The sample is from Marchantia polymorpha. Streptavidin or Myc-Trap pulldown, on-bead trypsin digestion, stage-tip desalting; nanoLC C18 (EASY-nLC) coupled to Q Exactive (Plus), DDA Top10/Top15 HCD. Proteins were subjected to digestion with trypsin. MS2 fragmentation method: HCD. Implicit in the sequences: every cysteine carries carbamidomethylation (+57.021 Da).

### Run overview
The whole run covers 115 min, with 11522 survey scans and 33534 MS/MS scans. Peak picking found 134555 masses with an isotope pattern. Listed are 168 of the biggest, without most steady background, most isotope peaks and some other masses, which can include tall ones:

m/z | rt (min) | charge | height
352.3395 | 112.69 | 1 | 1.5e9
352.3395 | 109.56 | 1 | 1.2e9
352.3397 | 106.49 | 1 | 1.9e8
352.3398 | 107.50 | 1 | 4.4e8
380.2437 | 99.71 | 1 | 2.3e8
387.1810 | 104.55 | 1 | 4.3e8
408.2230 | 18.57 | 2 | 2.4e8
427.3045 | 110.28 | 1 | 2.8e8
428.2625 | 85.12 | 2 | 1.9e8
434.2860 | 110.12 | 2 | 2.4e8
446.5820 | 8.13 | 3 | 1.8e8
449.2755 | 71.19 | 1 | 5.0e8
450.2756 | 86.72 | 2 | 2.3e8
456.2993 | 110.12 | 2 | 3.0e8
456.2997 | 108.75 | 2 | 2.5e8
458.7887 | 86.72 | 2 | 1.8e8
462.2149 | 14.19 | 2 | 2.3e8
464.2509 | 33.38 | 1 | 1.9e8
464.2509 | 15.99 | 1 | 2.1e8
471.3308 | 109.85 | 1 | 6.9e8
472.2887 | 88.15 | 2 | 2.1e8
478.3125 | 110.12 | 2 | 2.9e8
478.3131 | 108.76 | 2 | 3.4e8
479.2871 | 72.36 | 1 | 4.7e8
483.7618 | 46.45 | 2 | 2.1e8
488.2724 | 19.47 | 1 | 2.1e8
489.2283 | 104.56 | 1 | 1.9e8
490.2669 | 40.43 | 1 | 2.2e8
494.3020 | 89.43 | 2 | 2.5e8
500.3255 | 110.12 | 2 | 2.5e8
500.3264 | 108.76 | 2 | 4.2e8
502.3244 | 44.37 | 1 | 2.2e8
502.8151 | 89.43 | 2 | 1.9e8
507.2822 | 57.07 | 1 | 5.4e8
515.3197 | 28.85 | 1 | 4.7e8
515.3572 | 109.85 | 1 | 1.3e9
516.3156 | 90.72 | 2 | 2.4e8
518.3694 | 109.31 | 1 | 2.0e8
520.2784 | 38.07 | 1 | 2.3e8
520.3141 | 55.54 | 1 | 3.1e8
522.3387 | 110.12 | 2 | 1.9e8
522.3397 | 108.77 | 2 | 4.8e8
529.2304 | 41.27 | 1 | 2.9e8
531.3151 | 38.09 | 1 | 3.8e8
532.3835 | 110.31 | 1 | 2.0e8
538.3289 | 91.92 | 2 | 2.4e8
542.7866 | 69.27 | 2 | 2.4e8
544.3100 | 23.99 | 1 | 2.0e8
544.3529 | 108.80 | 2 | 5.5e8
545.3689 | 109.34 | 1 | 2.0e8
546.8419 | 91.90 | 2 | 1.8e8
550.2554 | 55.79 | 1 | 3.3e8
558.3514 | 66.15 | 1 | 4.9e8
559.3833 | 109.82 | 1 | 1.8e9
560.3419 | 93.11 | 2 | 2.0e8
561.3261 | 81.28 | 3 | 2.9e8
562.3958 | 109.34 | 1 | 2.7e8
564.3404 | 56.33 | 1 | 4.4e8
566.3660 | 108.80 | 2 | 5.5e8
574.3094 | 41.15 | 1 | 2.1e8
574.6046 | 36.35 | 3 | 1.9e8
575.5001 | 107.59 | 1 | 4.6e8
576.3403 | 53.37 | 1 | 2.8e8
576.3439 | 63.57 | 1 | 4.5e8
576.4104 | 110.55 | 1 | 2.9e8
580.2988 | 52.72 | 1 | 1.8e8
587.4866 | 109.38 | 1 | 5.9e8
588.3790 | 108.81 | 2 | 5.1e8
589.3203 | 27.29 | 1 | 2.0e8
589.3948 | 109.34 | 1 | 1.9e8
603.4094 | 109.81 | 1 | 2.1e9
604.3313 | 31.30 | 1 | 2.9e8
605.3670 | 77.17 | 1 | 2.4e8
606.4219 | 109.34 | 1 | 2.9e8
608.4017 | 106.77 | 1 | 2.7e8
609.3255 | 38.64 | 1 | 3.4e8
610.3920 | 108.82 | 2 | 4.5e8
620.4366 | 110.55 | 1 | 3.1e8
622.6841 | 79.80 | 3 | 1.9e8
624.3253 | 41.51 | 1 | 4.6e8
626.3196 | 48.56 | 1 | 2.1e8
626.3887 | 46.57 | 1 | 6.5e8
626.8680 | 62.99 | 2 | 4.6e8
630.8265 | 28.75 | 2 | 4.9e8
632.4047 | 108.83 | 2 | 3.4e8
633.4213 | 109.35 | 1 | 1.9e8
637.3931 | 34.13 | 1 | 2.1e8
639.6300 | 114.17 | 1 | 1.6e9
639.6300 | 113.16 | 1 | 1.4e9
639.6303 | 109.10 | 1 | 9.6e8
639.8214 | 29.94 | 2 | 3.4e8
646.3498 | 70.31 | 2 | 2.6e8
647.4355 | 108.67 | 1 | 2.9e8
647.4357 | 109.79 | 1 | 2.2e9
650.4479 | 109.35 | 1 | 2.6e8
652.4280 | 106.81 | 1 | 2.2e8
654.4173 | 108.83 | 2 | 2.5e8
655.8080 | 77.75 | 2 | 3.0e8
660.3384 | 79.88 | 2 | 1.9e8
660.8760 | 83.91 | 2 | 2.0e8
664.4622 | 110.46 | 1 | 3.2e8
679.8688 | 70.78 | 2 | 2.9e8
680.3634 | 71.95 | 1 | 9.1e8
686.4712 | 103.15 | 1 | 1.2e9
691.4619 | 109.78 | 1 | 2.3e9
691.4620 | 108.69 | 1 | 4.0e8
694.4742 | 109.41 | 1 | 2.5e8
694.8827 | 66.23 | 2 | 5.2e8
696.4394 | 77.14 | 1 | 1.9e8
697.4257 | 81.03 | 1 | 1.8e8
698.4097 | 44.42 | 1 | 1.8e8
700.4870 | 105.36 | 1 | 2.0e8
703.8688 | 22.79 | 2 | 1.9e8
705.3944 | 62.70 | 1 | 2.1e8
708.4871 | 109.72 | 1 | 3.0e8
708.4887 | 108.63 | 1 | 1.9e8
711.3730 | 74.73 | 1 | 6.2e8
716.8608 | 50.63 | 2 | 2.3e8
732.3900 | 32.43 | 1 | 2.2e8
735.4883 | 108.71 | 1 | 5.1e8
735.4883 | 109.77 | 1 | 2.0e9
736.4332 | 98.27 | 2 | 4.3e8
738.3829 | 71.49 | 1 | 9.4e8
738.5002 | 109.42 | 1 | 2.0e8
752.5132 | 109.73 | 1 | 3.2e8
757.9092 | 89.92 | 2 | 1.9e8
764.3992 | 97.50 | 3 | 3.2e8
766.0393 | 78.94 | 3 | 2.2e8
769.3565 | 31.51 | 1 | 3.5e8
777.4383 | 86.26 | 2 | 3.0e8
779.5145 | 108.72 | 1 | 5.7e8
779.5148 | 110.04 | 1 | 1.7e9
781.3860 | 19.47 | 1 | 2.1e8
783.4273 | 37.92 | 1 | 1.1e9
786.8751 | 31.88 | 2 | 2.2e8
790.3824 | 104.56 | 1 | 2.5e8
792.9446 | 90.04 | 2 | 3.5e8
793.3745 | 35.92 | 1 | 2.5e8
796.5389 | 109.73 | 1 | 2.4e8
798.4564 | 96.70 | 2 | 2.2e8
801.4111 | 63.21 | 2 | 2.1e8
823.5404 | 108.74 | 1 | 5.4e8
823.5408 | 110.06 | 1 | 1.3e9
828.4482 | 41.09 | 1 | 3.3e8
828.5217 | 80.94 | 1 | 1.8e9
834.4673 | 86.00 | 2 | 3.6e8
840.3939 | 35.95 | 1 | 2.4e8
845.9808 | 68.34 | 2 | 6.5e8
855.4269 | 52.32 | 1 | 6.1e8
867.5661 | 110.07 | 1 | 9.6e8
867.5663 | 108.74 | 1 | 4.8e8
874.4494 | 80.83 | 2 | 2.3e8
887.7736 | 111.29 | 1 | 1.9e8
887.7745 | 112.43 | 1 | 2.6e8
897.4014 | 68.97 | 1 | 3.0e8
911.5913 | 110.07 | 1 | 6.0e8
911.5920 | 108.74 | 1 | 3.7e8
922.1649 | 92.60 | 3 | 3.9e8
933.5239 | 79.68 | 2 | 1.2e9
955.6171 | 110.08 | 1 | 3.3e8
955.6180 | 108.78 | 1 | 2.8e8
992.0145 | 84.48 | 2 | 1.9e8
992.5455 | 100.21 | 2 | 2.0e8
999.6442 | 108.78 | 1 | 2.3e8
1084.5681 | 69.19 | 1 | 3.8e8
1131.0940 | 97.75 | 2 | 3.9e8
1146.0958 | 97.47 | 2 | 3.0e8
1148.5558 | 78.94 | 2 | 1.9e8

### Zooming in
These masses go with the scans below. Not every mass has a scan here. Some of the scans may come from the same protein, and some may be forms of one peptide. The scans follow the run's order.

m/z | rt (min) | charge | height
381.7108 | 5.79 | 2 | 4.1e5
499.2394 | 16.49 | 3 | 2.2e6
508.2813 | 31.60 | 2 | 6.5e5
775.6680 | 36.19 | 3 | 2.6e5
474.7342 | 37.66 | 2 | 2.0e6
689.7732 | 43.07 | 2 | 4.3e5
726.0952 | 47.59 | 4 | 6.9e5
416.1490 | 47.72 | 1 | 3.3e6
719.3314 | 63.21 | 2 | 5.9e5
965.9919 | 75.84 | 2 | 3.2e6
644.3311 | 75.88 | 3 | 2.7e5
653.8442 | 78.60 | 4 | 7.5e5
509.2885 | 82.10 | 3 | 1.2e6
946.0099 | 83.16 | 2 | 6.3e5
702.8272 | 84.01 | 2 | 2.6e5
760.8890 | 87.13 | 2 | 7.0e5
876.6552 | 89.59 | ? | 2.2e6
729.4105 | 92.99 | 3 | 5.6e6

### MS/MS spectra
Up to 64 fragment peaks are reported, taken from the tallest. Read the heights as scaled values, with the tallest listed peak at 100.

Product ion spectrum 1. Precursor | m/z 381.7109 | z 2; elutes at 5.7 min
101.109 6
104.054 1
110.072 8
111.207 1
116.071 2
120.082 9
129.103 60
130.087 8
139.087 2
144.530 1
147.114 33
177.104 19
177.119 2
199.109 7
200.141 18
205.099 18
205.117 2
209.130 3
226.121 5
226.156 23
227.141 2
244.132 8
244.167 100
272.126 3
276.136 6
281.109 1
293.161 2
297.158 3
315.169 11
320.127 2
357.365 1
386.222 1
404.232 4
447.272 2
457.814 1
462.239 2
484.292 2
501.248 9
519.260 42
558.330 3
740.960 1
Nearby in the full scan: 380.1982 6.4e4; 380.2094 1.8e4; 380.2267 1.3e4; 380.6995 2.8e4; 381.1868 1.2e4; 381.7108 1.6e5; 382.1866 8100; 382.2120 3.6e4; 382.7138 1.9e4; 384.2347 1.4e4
Candidate: not identified

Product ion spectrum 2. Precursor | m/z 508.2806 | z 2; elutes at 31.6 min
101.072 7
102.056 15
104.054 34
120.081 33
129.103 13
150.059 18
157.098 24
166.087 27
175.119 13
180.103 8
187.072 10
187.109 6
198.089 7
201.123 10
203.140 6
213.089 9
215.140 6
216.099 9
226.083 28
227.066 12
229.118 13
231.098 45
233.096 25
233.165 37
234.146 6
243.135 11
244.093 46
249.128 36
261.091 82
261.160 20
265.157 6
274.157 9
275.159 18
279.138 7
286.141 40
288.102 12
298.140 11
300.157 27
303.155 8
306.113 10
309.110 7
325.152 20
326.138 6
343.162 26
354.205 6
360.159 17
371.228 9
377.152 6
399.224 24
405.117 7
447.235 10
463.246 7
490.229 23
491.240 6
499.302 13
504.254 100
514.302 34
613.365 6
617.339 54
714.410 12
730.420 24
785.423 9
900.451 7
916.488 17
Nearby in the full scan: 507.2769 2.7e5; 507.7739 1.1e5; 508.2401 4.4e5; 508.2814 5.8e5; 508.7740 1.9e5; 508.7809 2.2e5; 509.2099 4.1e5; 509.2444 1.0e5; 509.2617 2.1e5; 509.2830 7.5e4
Candidate: VGELIGGSQR
Confidence: 99%
From: asparagine--tRNA ligase (Mp_6g15140, A0AAF6BS79)
Interpreted peaks: imm. Q (101.072); imm. E (102.056); a(2) (129.103); b(2) (157.098); y(1) (175.119); b(3) (286.141); GEL internal (300.157); a(4) (371.228); b(4) (399.224); y(4) (447.235); y(5) (504.254); y(6) (617.339); y(7) (730.420); y(9) (916.488)

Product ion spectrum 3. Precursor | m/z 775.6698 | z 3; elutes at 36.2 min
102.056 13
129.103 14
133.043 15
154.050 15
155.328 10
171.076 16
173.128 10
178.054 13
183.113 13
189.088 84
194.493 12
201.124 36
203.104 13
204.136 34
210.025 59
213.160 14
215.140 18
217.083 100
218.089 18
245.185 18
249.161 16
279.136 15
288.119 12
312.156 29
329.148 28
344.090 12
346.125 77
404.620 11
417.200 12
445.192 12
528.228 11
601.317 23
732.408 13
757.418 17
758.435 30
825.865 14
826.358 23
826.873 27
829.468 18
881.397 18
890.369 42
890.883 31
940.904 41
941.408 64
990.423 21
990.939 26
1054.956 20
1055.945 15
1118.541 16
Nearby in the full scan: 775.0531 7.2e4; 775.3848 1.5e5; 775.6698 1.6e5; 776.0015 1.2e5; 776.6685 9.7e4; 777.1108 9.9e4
Candidate: SEEVTECNEEECAPTKEVGK
Confidence: 90%
From: Uncharacterized protein (AXG93_2997s1070, A0A176VRD3)
Interpreted peaks: imm. E (102.056); y(1)-H2O (129.103); imm. C(cam) (133.043); VT-CO internal (173.128); VT-H2O internal (183.113); a(2) (189.088); VT internal (201.124); y(2) (204.136); b(2) (217.083); b(3) (346.125); a(4) (417.200); b(4) (445.192); b(5)-H2O (528.228); y(7) (758.435); y(14)++ (825.865); y(8) (829.468); y(15)++ (890.369); y(16)++ (940.904); y(16)++ isotope (941.408); y(17)++ (990.423); y(18)++ (1054.956); y(10) (1118.541)

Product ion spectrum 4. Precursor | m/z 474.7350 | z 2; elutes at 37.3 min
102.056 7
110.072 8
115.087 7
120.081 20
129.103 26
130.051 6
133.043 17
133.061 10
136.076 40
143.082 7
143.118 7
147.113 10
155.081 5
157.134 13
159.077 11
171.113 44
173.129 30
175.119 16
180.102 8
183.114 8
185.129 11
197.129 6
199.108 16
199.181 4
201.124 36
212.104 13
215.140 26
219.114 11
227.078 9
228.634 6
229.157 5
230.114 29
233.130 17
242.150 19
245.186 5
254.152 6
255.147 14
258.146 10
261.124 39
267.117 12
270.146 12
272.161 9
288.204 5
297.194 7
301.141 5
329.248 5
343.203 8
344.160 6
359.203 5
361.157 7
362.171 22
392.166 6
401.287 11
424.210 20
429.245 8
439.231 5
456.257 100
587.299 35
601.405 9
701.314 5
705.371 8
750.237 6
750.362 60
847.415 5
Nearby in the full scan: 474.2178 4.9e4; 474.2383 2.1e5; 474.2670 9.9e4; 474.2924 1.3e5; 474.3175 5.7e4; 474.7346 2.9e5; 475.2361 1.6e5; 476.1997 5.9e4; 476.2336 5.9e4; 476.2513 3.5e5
Candidate: TPYMPSPR
Confidence: 99%
From: C3H1-type domain-containing protein (AXG93_3217s1430, A0A176VZ11)
Interpreted peaks: imm. Y (136.076); a(2) (171.113); y(1) (175.119); b(2) (199.108); y(4)++ (228.634); PY-CO internal (233.130); y(2)-NH3 (255.147); PY internal (261.124); b(3)-H2O (344.160); y(3) (359.203); b(3) (362.171); PYM internal (392.166); y(7)++ (424.210); y(4)-NH3 (439.231); y(4) (456.257); y(5) (587.299); y(6) (750.362); y(7) (847.415)

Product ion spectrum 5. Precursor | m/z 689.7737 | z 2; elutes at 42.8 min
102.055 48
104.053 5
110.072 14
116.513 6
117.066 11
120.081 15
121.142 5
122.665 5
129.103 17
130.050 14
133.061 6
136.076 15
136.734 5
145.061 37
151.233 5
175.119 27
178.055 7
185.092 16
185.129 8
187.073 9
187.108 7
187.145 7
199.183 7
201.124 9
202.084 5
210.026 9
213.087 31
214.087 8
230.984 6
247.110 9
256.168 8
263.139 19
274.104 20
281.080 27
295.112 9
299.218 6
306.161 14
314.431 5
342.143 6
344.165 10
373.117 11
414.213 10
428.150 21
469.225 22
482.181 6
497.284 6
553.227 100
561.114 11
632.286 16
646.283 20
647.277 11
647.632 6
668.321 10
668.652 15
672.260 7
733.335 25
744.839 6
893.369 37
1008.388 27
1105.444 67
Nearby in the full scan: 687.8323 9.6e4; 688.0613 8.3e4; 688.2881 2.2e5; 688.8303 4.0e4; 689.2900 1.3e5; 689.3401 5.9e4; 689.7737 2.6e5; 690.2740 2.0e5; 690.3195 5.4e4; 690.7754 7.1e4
Candidate: SGEPDCTYYMR
Confidence: 99%
From: C3H1-type domain-containing protein (AXG93_3217s1430, A0A176VZ11)
Interpreted peaks: imm. E (102.055); imm. M (104.053); a(2) (117.066); imm. Y (136.076); b(2) (145.061); y(1) (175.119); PD-CO internal (185.092); GE internal (187.073); PD internal (213.087); b(3) (274.104); YM internal (295.112); y(2) (306.161); PDC internal (373.117); y(3) (469.225); y(8)++ (553.227); y(4) (632.286); y(5) (733.335); y(6) (893.369); y(7) (1008.388); y(8) (1105.444)

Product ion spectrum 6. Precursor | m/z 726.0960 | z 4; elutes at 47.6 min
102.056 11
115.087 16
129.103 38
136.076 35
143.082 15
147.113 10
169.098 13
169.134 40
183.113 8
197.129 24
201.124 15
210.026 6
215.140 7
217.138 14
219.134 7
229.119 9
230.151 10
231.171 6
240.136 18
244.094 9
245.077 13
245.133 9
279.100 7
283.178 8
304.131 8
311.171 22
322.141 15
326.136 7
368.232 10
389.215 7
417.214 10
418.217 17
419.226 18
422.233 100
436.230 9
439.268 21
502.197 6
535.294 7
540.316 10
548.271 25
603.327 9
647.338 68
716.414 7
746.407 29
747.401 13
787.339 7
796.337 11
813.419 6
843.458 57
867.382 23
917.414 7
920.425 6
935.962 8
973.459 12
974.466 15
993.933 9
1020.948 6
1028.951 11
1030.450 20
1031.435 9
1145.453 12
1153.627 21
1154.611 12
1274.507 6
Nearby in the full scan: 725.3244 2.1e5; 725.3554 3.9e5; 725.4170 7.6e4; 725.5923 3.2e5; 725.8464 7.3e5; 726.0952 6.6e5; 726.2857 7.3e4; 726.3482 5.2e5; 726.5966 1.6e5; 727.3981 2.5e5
Candidate: AALGCHDAAYDENETKPAAAPVVENGTK as its M+2 isotope
Confidence: 85%
From: Asparagine synthetase [glutamine-hydrolyzing] (AXG93_1154s1970, A0A176WT12)
Interpreted peaks: imm. E (102.056); a(2) (115.087); y(1)-H2O (129.103); imm. Y (136.076); b(2) (143.082); y(1) (147.113); PA internal (169.098); PV-CO internal (169.134); PV internal (197.129); VE-CO internal (201.124); VE internal (229.119); y(2)-H2O (230.151); PAA internal (240.136); EN internal (244.094); DE internal (245.077); YD internal (279.100); PAAA internal (311.171); KPAA internal (368.232); y(4) (419.226); y(8)++ (422.233); y(5) (548.271); y(6) (647.338); y(7) (746.407); y(15)-H2O++ (747.401); b(8) (796.337); y(16)++ (813.419); y(8) (843.458); b(9) (867.382); b(20)++ (1028.951); b(10) (1030.450); b(11) (1145.453); y(12) (1153.627); b(12) (1274.507)

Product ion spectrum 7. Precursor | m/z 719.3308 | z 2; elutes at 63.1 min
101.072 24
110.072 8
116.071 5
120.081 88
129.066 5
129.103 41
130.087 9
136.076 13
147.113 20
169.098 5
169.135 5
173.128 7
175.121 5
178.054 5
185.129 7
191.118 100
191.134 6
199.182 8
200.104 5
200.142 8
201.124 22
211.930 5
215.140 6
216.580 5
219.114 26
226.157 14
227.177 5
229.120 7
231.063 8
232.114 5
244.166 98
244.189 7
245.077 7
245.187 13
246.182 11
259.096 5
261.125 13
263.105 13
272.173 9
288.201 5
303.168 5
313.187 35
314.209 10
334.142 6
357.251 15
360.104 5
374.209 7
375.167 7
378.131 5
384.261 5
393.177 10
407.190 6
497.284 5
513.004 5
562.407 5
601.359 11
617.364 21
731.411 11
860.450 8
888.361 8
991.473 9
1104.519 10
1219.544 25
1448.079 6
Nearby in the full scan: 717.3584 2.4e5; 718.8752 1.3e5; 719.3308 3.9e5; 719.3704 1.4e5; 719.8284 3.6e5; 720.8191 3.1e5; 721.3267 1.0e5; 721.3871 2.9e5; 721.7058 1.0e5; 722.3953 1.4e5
Candidate: AFDDEENPYLPK
Confidence: 99%
From: Asparagine synthetase [glutamine-hydrolyzing] (AXG93_1154s1970, A0A176WT12)
Interpreted peaks: imm. F (120.081); y(1)-H2O (129.103); y(1)-NH3 (130.087); imm. Y (136.076); y(1) (147.113); a(2) (191.118); b(2) (219.114); y(2)-H2O (226.157); DD internal (231.063); y(2) (244.166); DE internal (245.077); PY internal (261.125); FD internal (263.105); b(3) (334.142); y(3) (357.251); DDE internal (360.104); PYL internal (374.209); NPY internal (375.167); FDD internal (378.131); y(5) (617.364); y(6) (731.411); y(7) (860.450); y(9) (1104.519); y(10) (1219.544)

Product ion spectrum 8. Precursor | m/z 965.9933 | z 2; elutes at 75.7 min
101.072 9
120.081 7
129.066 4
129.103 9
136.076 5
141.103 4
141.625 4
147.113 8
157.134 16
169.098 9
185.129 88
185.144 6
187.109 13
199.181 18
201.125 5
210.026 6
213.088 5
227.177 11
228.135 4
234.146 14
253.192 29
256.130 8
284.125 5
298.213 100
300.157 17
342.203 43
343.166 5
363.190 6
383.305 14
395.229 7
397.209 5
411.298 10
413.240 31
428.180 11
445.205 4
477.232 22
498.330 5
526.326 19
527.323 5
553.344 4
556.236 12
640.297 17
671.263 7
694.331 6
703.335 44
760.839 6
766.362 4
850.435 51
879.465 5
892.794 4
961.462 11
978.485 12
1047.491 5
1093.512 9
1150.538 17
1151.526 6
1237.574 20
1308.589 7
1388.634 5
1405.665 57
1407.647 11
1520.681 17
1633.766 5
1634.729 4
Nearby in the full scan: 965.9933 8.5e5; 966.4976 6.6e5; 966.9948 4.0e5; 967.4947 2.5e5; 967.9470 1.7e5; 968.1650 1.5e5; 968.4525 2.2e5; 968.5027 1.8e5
Candidate: LAIIDPASGDQPLYNESK
Confidence: 99%
From: Asparagine synthetase [glutamine-hydrolyzing] (AXG93_1154s1970, A0A176WT12)
Interpreted peaks: imm. Q (101.072); y(1)-H2O (129.103); imm. Y (136.076); PA-CO internal (141.103); y(1) (147.113); a(2) (157.134); PA internal (169.098); b(2) (185.129); II-CO internal (199.181); DP internal (213.088); II internal (227.177); y(2) (234.146); PAS internal (256.130); DPA internal (284.125); b(3) (298.213); IID internal (342.203); y(3) (363.190); a(4) (383.305); IDPA internal (397.209); b(4) (411.298); AIID internal (413.240); PASGD internal (428.180); y(4) (477.232); a(5) (498.330); b(5) (526.326); PASGDQ internal (556.236); y(5) (640.297); y(13)-H2O++ (694.331); y(13)++ (703.335); y(7) (850.435); y(8)-NH3 (961.462); y(8) (978.485); y(9) (1093.512); y(10) (1150.538); y(11) (1237.574); y(13)-NH3 (1388.634); y(13) (1405.665); y(14) (1520.681); y(15) (1633.766)

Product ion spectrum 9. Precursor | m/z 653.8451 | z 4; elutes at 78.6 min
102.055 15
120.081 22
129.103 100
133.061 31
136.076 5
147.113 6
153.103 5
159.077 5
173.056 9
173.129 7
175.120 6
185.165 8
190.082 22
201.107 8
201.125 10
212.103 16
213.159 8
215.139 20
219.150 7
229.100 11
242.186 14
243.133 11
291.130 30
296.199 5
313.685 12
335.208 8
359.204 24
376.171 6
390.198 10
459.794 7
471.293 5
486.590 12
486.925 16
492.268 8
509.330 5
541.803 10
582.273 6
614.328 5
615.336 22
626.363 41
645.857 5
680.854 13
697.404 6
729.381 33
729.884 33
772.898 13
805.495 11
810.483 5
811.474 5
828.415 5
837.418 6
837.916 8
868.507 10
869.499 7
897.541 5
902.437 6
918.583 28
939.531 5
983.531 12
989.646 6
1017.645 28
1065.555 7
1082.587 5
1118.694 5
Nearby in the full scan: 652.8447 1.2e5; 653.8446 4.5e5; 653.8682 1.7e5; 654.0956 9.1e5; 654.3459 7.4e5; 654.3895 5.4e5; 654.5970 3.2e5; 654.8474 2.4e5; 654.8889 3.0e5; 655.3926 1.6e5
Candidate: IKPNPFLEESPMFVDGGKPAVPSR
Confidence: 99%
From: Fe2OG dioxygenase domain-containing protein (Mp_6g08620, A0AAF6BPY7)
Interpreted peaks: imm. E (102.055); imm. F (120.081); y(1) (175.120); b(2) (242.186); y(6)++ (313.685); y(3) (359.204); PMF internal (376.171); y(14)+++ (486.590); y(14)+++ isotope (486.925); y(10)++ (492.268); y(11)++ (541.803); y(12)++ (615.336); y(6) (626.363); y(13)++ (680.854); b(6) (697.404); y(14)++ (729.381); y(14)++ isotope (729.884); y(15)++ (772.898); b(7) (810.483); y(8) (811.474); y(16)-H2O++ (828.415); y(16)++ (837.418); y(16)++ isotope (837.916); y(9) (868.507); b(8) (939.531); y(10) (983.531); y(11) (1082.587)

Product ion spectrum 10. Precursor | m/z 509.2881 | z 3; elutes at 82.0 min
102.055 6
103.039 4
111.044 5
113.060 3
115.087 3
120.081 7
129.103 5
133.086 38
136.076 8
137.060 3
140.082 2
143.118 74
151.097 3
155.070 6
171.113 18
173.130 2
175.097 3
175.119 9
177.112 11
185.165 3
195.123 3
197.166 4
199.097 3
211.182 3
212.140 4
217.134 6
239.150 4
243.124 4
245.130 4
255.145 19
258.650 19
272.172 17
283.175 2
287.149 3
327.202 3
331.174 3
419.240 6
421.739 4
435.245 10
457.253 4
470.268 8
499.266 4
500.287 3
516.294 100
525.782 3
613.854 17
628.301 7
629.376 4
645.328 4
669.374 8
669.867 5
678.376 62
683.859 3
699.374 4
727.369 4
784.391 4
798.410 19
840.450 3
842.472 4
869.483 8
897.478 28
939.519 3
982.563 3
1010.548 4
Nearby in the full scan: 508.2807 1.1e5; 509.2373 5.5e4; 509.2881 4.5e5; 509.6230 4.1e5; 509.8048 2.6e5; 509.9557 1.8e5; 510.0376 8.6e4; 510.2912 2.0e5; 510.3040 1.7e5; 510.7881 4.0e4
Candidate: GIENIRDVIPFPR
Confidence: 99%
From: asparagine--tRNA ligase (Mp_6g15140, A0AAF6BS79)
Interpreted peaks: imm. E (102.055); imm. F (120.081); a(2) (143.118); b(2) (171.113); y(1) (175.119); PF-CO internal (217.134); PF internal (245.130); y(2)-NH3 (255.145); y(4)++ (258.650); y(2) (272.172); y(3) (419.240); y(4)-NH3 (499.266); y(8)++ (500.287); y(4) (516.294); y(10)++ (613.854); y(5) (629.376); y(11)-H2O++ (669.374); y(11)-NH3++ (669.867); y(11)++ (678.376); b(7) (798.410); a(8) (869.483); b(8) (897.478)

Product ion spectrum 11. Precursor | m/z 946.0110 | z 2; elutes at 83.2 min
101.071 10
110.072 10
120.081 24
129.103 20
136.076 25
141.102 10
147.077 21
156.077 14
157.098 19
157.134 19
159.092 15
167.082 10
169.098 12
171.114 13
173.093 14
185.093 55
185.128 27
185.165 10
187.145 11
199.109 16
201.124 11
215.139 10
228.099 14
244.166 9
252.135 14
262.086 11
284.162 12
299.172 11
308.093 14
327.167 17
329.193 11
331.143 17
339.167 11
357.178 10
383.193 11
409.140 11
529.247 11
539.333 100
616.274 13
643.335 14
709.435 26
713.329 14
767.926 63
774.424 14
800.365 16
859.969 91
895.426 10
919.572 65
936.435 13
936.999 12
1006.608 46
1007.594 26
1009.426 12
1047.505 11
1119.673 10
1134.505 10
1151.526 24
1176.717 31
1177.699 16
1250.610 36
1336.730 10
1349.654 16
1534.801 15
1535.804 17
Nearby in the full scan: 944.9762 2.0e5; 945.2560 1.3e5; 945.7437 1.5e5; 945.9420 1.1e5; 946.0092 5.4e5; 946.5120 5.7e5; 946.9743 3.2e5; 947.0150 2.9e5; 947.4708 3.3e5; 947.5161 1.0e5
Candidate: ATPSPTCGLSPIGLPLRPG
Confidence: 99%
From: C3H1-type domain-containing protein (AXG93_3217s1430, A0A176VZ11)
Interpreted peaks: b(2) (173.093); b(3)-H2O (252.135); y(3) (329.193); CGL internal (331.143); b(4)-H2O (339.167); b(4) (357.178); TPSP internal (383.193); PTCGL internal (529.247); y(5) (539.333); PTCGLS internal (616.274); y(7) (709.435); y(15)++ (767.926); b(17)++ (859.969); y(9) (919.572); precursor-H2O++ (936.999); y(10) (1006.608); y(11) (1119.673); y(12) (1176.717); y(13) (1336.730)

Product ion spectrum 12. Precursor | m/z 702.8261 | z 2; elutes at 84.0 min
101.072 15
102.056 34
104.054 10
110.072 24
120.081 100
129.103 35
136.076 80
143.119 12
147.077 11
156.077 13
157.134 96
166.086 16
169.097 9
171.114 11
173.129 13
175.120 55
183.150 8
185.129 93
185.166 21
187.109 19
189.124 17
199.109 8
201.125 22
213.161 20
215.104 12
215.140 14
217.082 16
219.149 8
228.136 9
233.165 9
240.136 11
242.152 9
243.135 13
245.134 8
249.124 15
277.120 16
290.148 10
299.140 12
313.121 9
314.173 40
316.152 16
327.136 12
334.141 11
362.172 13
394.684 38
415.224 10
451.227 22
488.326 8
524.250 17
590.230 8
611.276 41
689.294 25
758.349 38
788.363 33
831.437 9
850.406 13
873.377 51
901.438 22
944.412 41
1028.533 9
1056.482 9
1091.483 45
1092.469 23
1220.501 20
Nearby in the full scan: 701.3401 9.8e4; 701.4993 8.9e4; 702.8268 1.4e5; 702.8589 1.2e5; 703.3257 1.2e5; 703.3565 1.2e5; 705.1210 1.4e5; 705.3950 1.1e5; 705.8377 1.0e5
Candidate: ALEFADFSSFDR
Confidence: 99%
From: phosphoglycerate mutase (2,3-diphosphoglycerate-independent) (AXG93_2528s1830, A0A176WRA1)
Interpreted peaks: imm. E (102.056); imm. F (120.081); a(2) (157.134); y(1) (175.120); b(2) (185.129); LE-CO internal (215.140); LE internal (243.135); EF-CO internal (249.124); EF internal (277.120); y(2) (290.148); b(3) (314.173); FAD internal (334.141); y(4) (524.250); y(5) (611.276); y(6) (758.349); y(7) (873.377); y(8) (944.412); y(9) (1091.483)

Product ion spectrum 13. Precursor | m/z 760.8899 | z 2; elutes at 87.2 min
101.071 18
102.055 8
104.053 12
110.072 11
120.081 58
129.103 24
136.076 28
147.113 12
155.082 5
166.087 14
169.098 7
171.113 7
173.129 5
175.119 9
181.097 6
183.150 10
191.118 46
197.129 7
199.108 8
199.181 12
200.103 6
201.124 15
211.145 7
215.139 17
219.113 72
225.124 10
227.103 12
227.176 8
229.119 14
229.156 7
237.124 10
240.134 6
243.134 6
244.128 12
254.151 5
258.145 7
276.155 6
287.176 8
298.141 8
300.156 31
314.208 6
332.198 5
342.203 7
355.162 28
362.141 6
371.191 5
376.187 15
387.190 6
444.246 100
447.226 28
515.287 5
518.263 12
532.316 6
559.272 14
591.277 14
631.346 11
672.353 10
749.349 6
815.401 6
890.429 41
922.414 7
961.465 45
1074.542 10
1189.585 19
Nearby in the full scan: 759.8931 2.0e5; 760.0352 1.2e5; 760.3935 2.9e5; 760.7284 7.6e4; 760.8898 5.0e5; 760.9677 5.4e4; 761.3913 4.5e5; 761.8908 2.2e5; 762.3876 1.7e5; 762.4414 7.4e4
Candidate: AFIDLAMSIDPAEK
Confidence: 99%
From: Asparagine synthetase [glutamine-hydrolyzing] (AXG93_1154s1970, A0A176WT12)
Interpreted peaks: imm. E (102.055); imm. M (104.053); imm. F (120.081); y(1)-H2O (129.103); y(1) (147.113); PA internal (169.098); SI-CO internal (173.129); a(2) (191.118); SI internal (201.124); b(2) (219.113); ID internal (229.119); y(2)-H2O (258.145); y(2) (276.155); PAE internal (298.141); DLA internal (300.156); b(3) (332.198); IDL internal (342.203); y(7)-H2O++ (371.191); FID internal (376.187); y(4) (444.246); b(4) (447.226); y(5) (559.272); b(6) (631.346); y(6) (672.353); y(8) (890.429); y(9) (961.465); y(10) (1074.542); y(11) (1189.585)

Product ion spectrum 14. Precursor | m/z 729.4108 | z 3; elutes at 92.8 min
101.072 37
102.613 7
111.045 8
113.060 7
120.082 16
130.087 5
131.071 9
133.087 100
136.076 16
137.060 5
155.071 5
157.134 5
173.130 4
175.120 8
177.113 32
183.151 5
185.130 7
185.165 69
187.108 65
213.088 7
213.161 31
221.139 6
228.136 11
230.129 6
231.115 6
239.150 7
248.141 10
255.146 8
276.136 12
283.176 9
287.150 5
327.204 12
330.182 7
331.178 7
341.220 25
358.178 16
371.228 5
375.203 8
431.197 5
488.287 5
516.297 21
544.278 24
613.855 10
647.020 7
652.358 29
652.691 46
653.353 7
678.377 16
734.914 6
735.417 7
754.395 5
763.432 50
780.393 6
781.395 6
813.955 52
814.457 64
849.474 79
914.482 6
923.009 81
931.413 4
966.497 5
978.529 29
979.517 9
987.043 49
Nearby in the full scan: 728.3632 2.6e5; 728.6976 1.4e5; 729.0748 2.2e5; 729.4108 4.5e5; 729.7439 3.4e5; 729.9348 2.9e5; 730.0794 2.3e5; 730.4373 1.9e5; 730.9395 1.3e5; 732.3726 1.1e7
Candidate: LVQFATGIENIRDVIPFPR as its M+1 isotope
Confidence: 99%
From: asparagine--tRNA ligase (Mp_6g15140, A0AAF6BS79)
Interpreted peaks: imm. Q (101.072); imm. F (120.082); y(1) (175.120); a(2) (185.165); b(2) (213.161); VQ internal (228.136); QF-CO internal (248.141); y(2)-NH3 (255.146); QF internal (276.136); b(3) (341.220); VQF internal (375.203); b(4) (488.287); y(4) (516.297); y(10)++ (613.855); y(11)++ (678.377); y(12)++ (734.914); y(12)++ isotope (735.417); y(13)++ (763.432); y(14)++ (813.955); y(14)++ isotope (814.457); y(15)++ (849.474); y(16)++ (923.009); y(17)-NH3++ (978.529); y(17)++ (987.043)

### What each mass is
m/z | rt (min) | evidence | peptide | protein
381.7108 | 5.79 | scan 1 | unknown | -
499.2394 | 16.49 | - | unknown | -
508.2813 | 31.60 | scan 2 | VGELIGGSQR | asparagine--tRNA ligase (A0AAF6BS79)
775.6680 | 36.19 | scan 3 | SEEVTECNEEECAPTKEVGK | Uncharacterized protein (A0A176VRD3)
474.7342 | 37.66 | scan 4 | TPYMPSPR | C3H1-type domain-containing protein (A0A176VZ11)
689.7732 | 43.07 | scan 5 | SGEPDCTYYMR | C3H1-type domain-containing protein (A0A176VZ11)
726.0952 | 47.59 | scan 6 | AALGCHDAAYDENETKPAAAPVVENGTK as its M+2 isotope | Asparagine synthetase [glutamine-hydrolyzing] (A0A176WT12)
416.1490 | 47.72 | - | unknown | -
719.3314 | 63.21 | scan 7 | AFDDEENPYLPK | Asparagine synthetase [glutamine-hydrolyzing] (A0A176WT12)
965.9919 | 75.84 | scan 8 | LAIIDPASGDQPLYNESK | Asparagine synthetase [glutamine-hydrolyzing] (A0A176WT12)
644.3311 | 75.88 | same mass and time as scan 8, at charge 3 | LAIIDPASGDQPLYNESK | Asparagine synthetase [glutamine-hydrolyzing] (A0A176WT12)
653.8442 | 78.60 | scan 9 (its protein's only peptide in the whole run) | IKPNPFLEESPMFVDGGKPAVPSR | Fe2OG dioxygenase domain-containing protein (A0AAF6BPY7) (rests on one peptide)
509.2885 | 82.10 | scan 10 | GIENIRDVIPFPR | asparagine--tRNA ligase (A0AAF6BS79)
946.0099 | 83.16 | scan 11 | ATPSPTCGLSPIGLPLRPG | C3H1-type domain-containing protein (A0A176VZ11)
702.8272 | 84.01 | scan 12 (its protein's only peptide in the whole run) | ALEFADFSSFDR | phosphoglycerate mutase (2,3-diphosphoglycerate-independent) (A0A176WRA1) (rests on one peptide)
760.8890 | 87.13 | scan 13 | AFIDLAMSIDPAEK | Asparagine synthetase [glutamine-hydrolyzing] (A0A176WT12)
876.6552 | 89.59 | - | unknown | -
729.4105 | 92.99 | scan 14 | LVQFATGIENIRDVIPFPR as its M+1 isotope | asparagine--tRNA ligase (A0AAF6BS79)

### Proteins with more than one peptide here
- Scans 2, 10 and 14: 3 peptides of asparagine--tRNA ligase (Mp_6g15140, A0AAF6BS79). These scans cover residues 557-566 and 611-629 of its 636 residues.
- Scans 4, 5 and 11: 3 peptides of C3H1-type domain-containing protein (AXG93_3217s1430, A0A176VZ11). These scans cover residues 336-346, 492-499 and 625-643 of its 782 residues.
- Scans 6, 7, 8 and 13: 4 peptides of Asparagine synthetase [glutamine-hydrolyzing] (AXG93_1154s1970, A0A176WT12). These scans cover residues 51-68, 459-472, 489-500 and 602-629 of its 644 residues.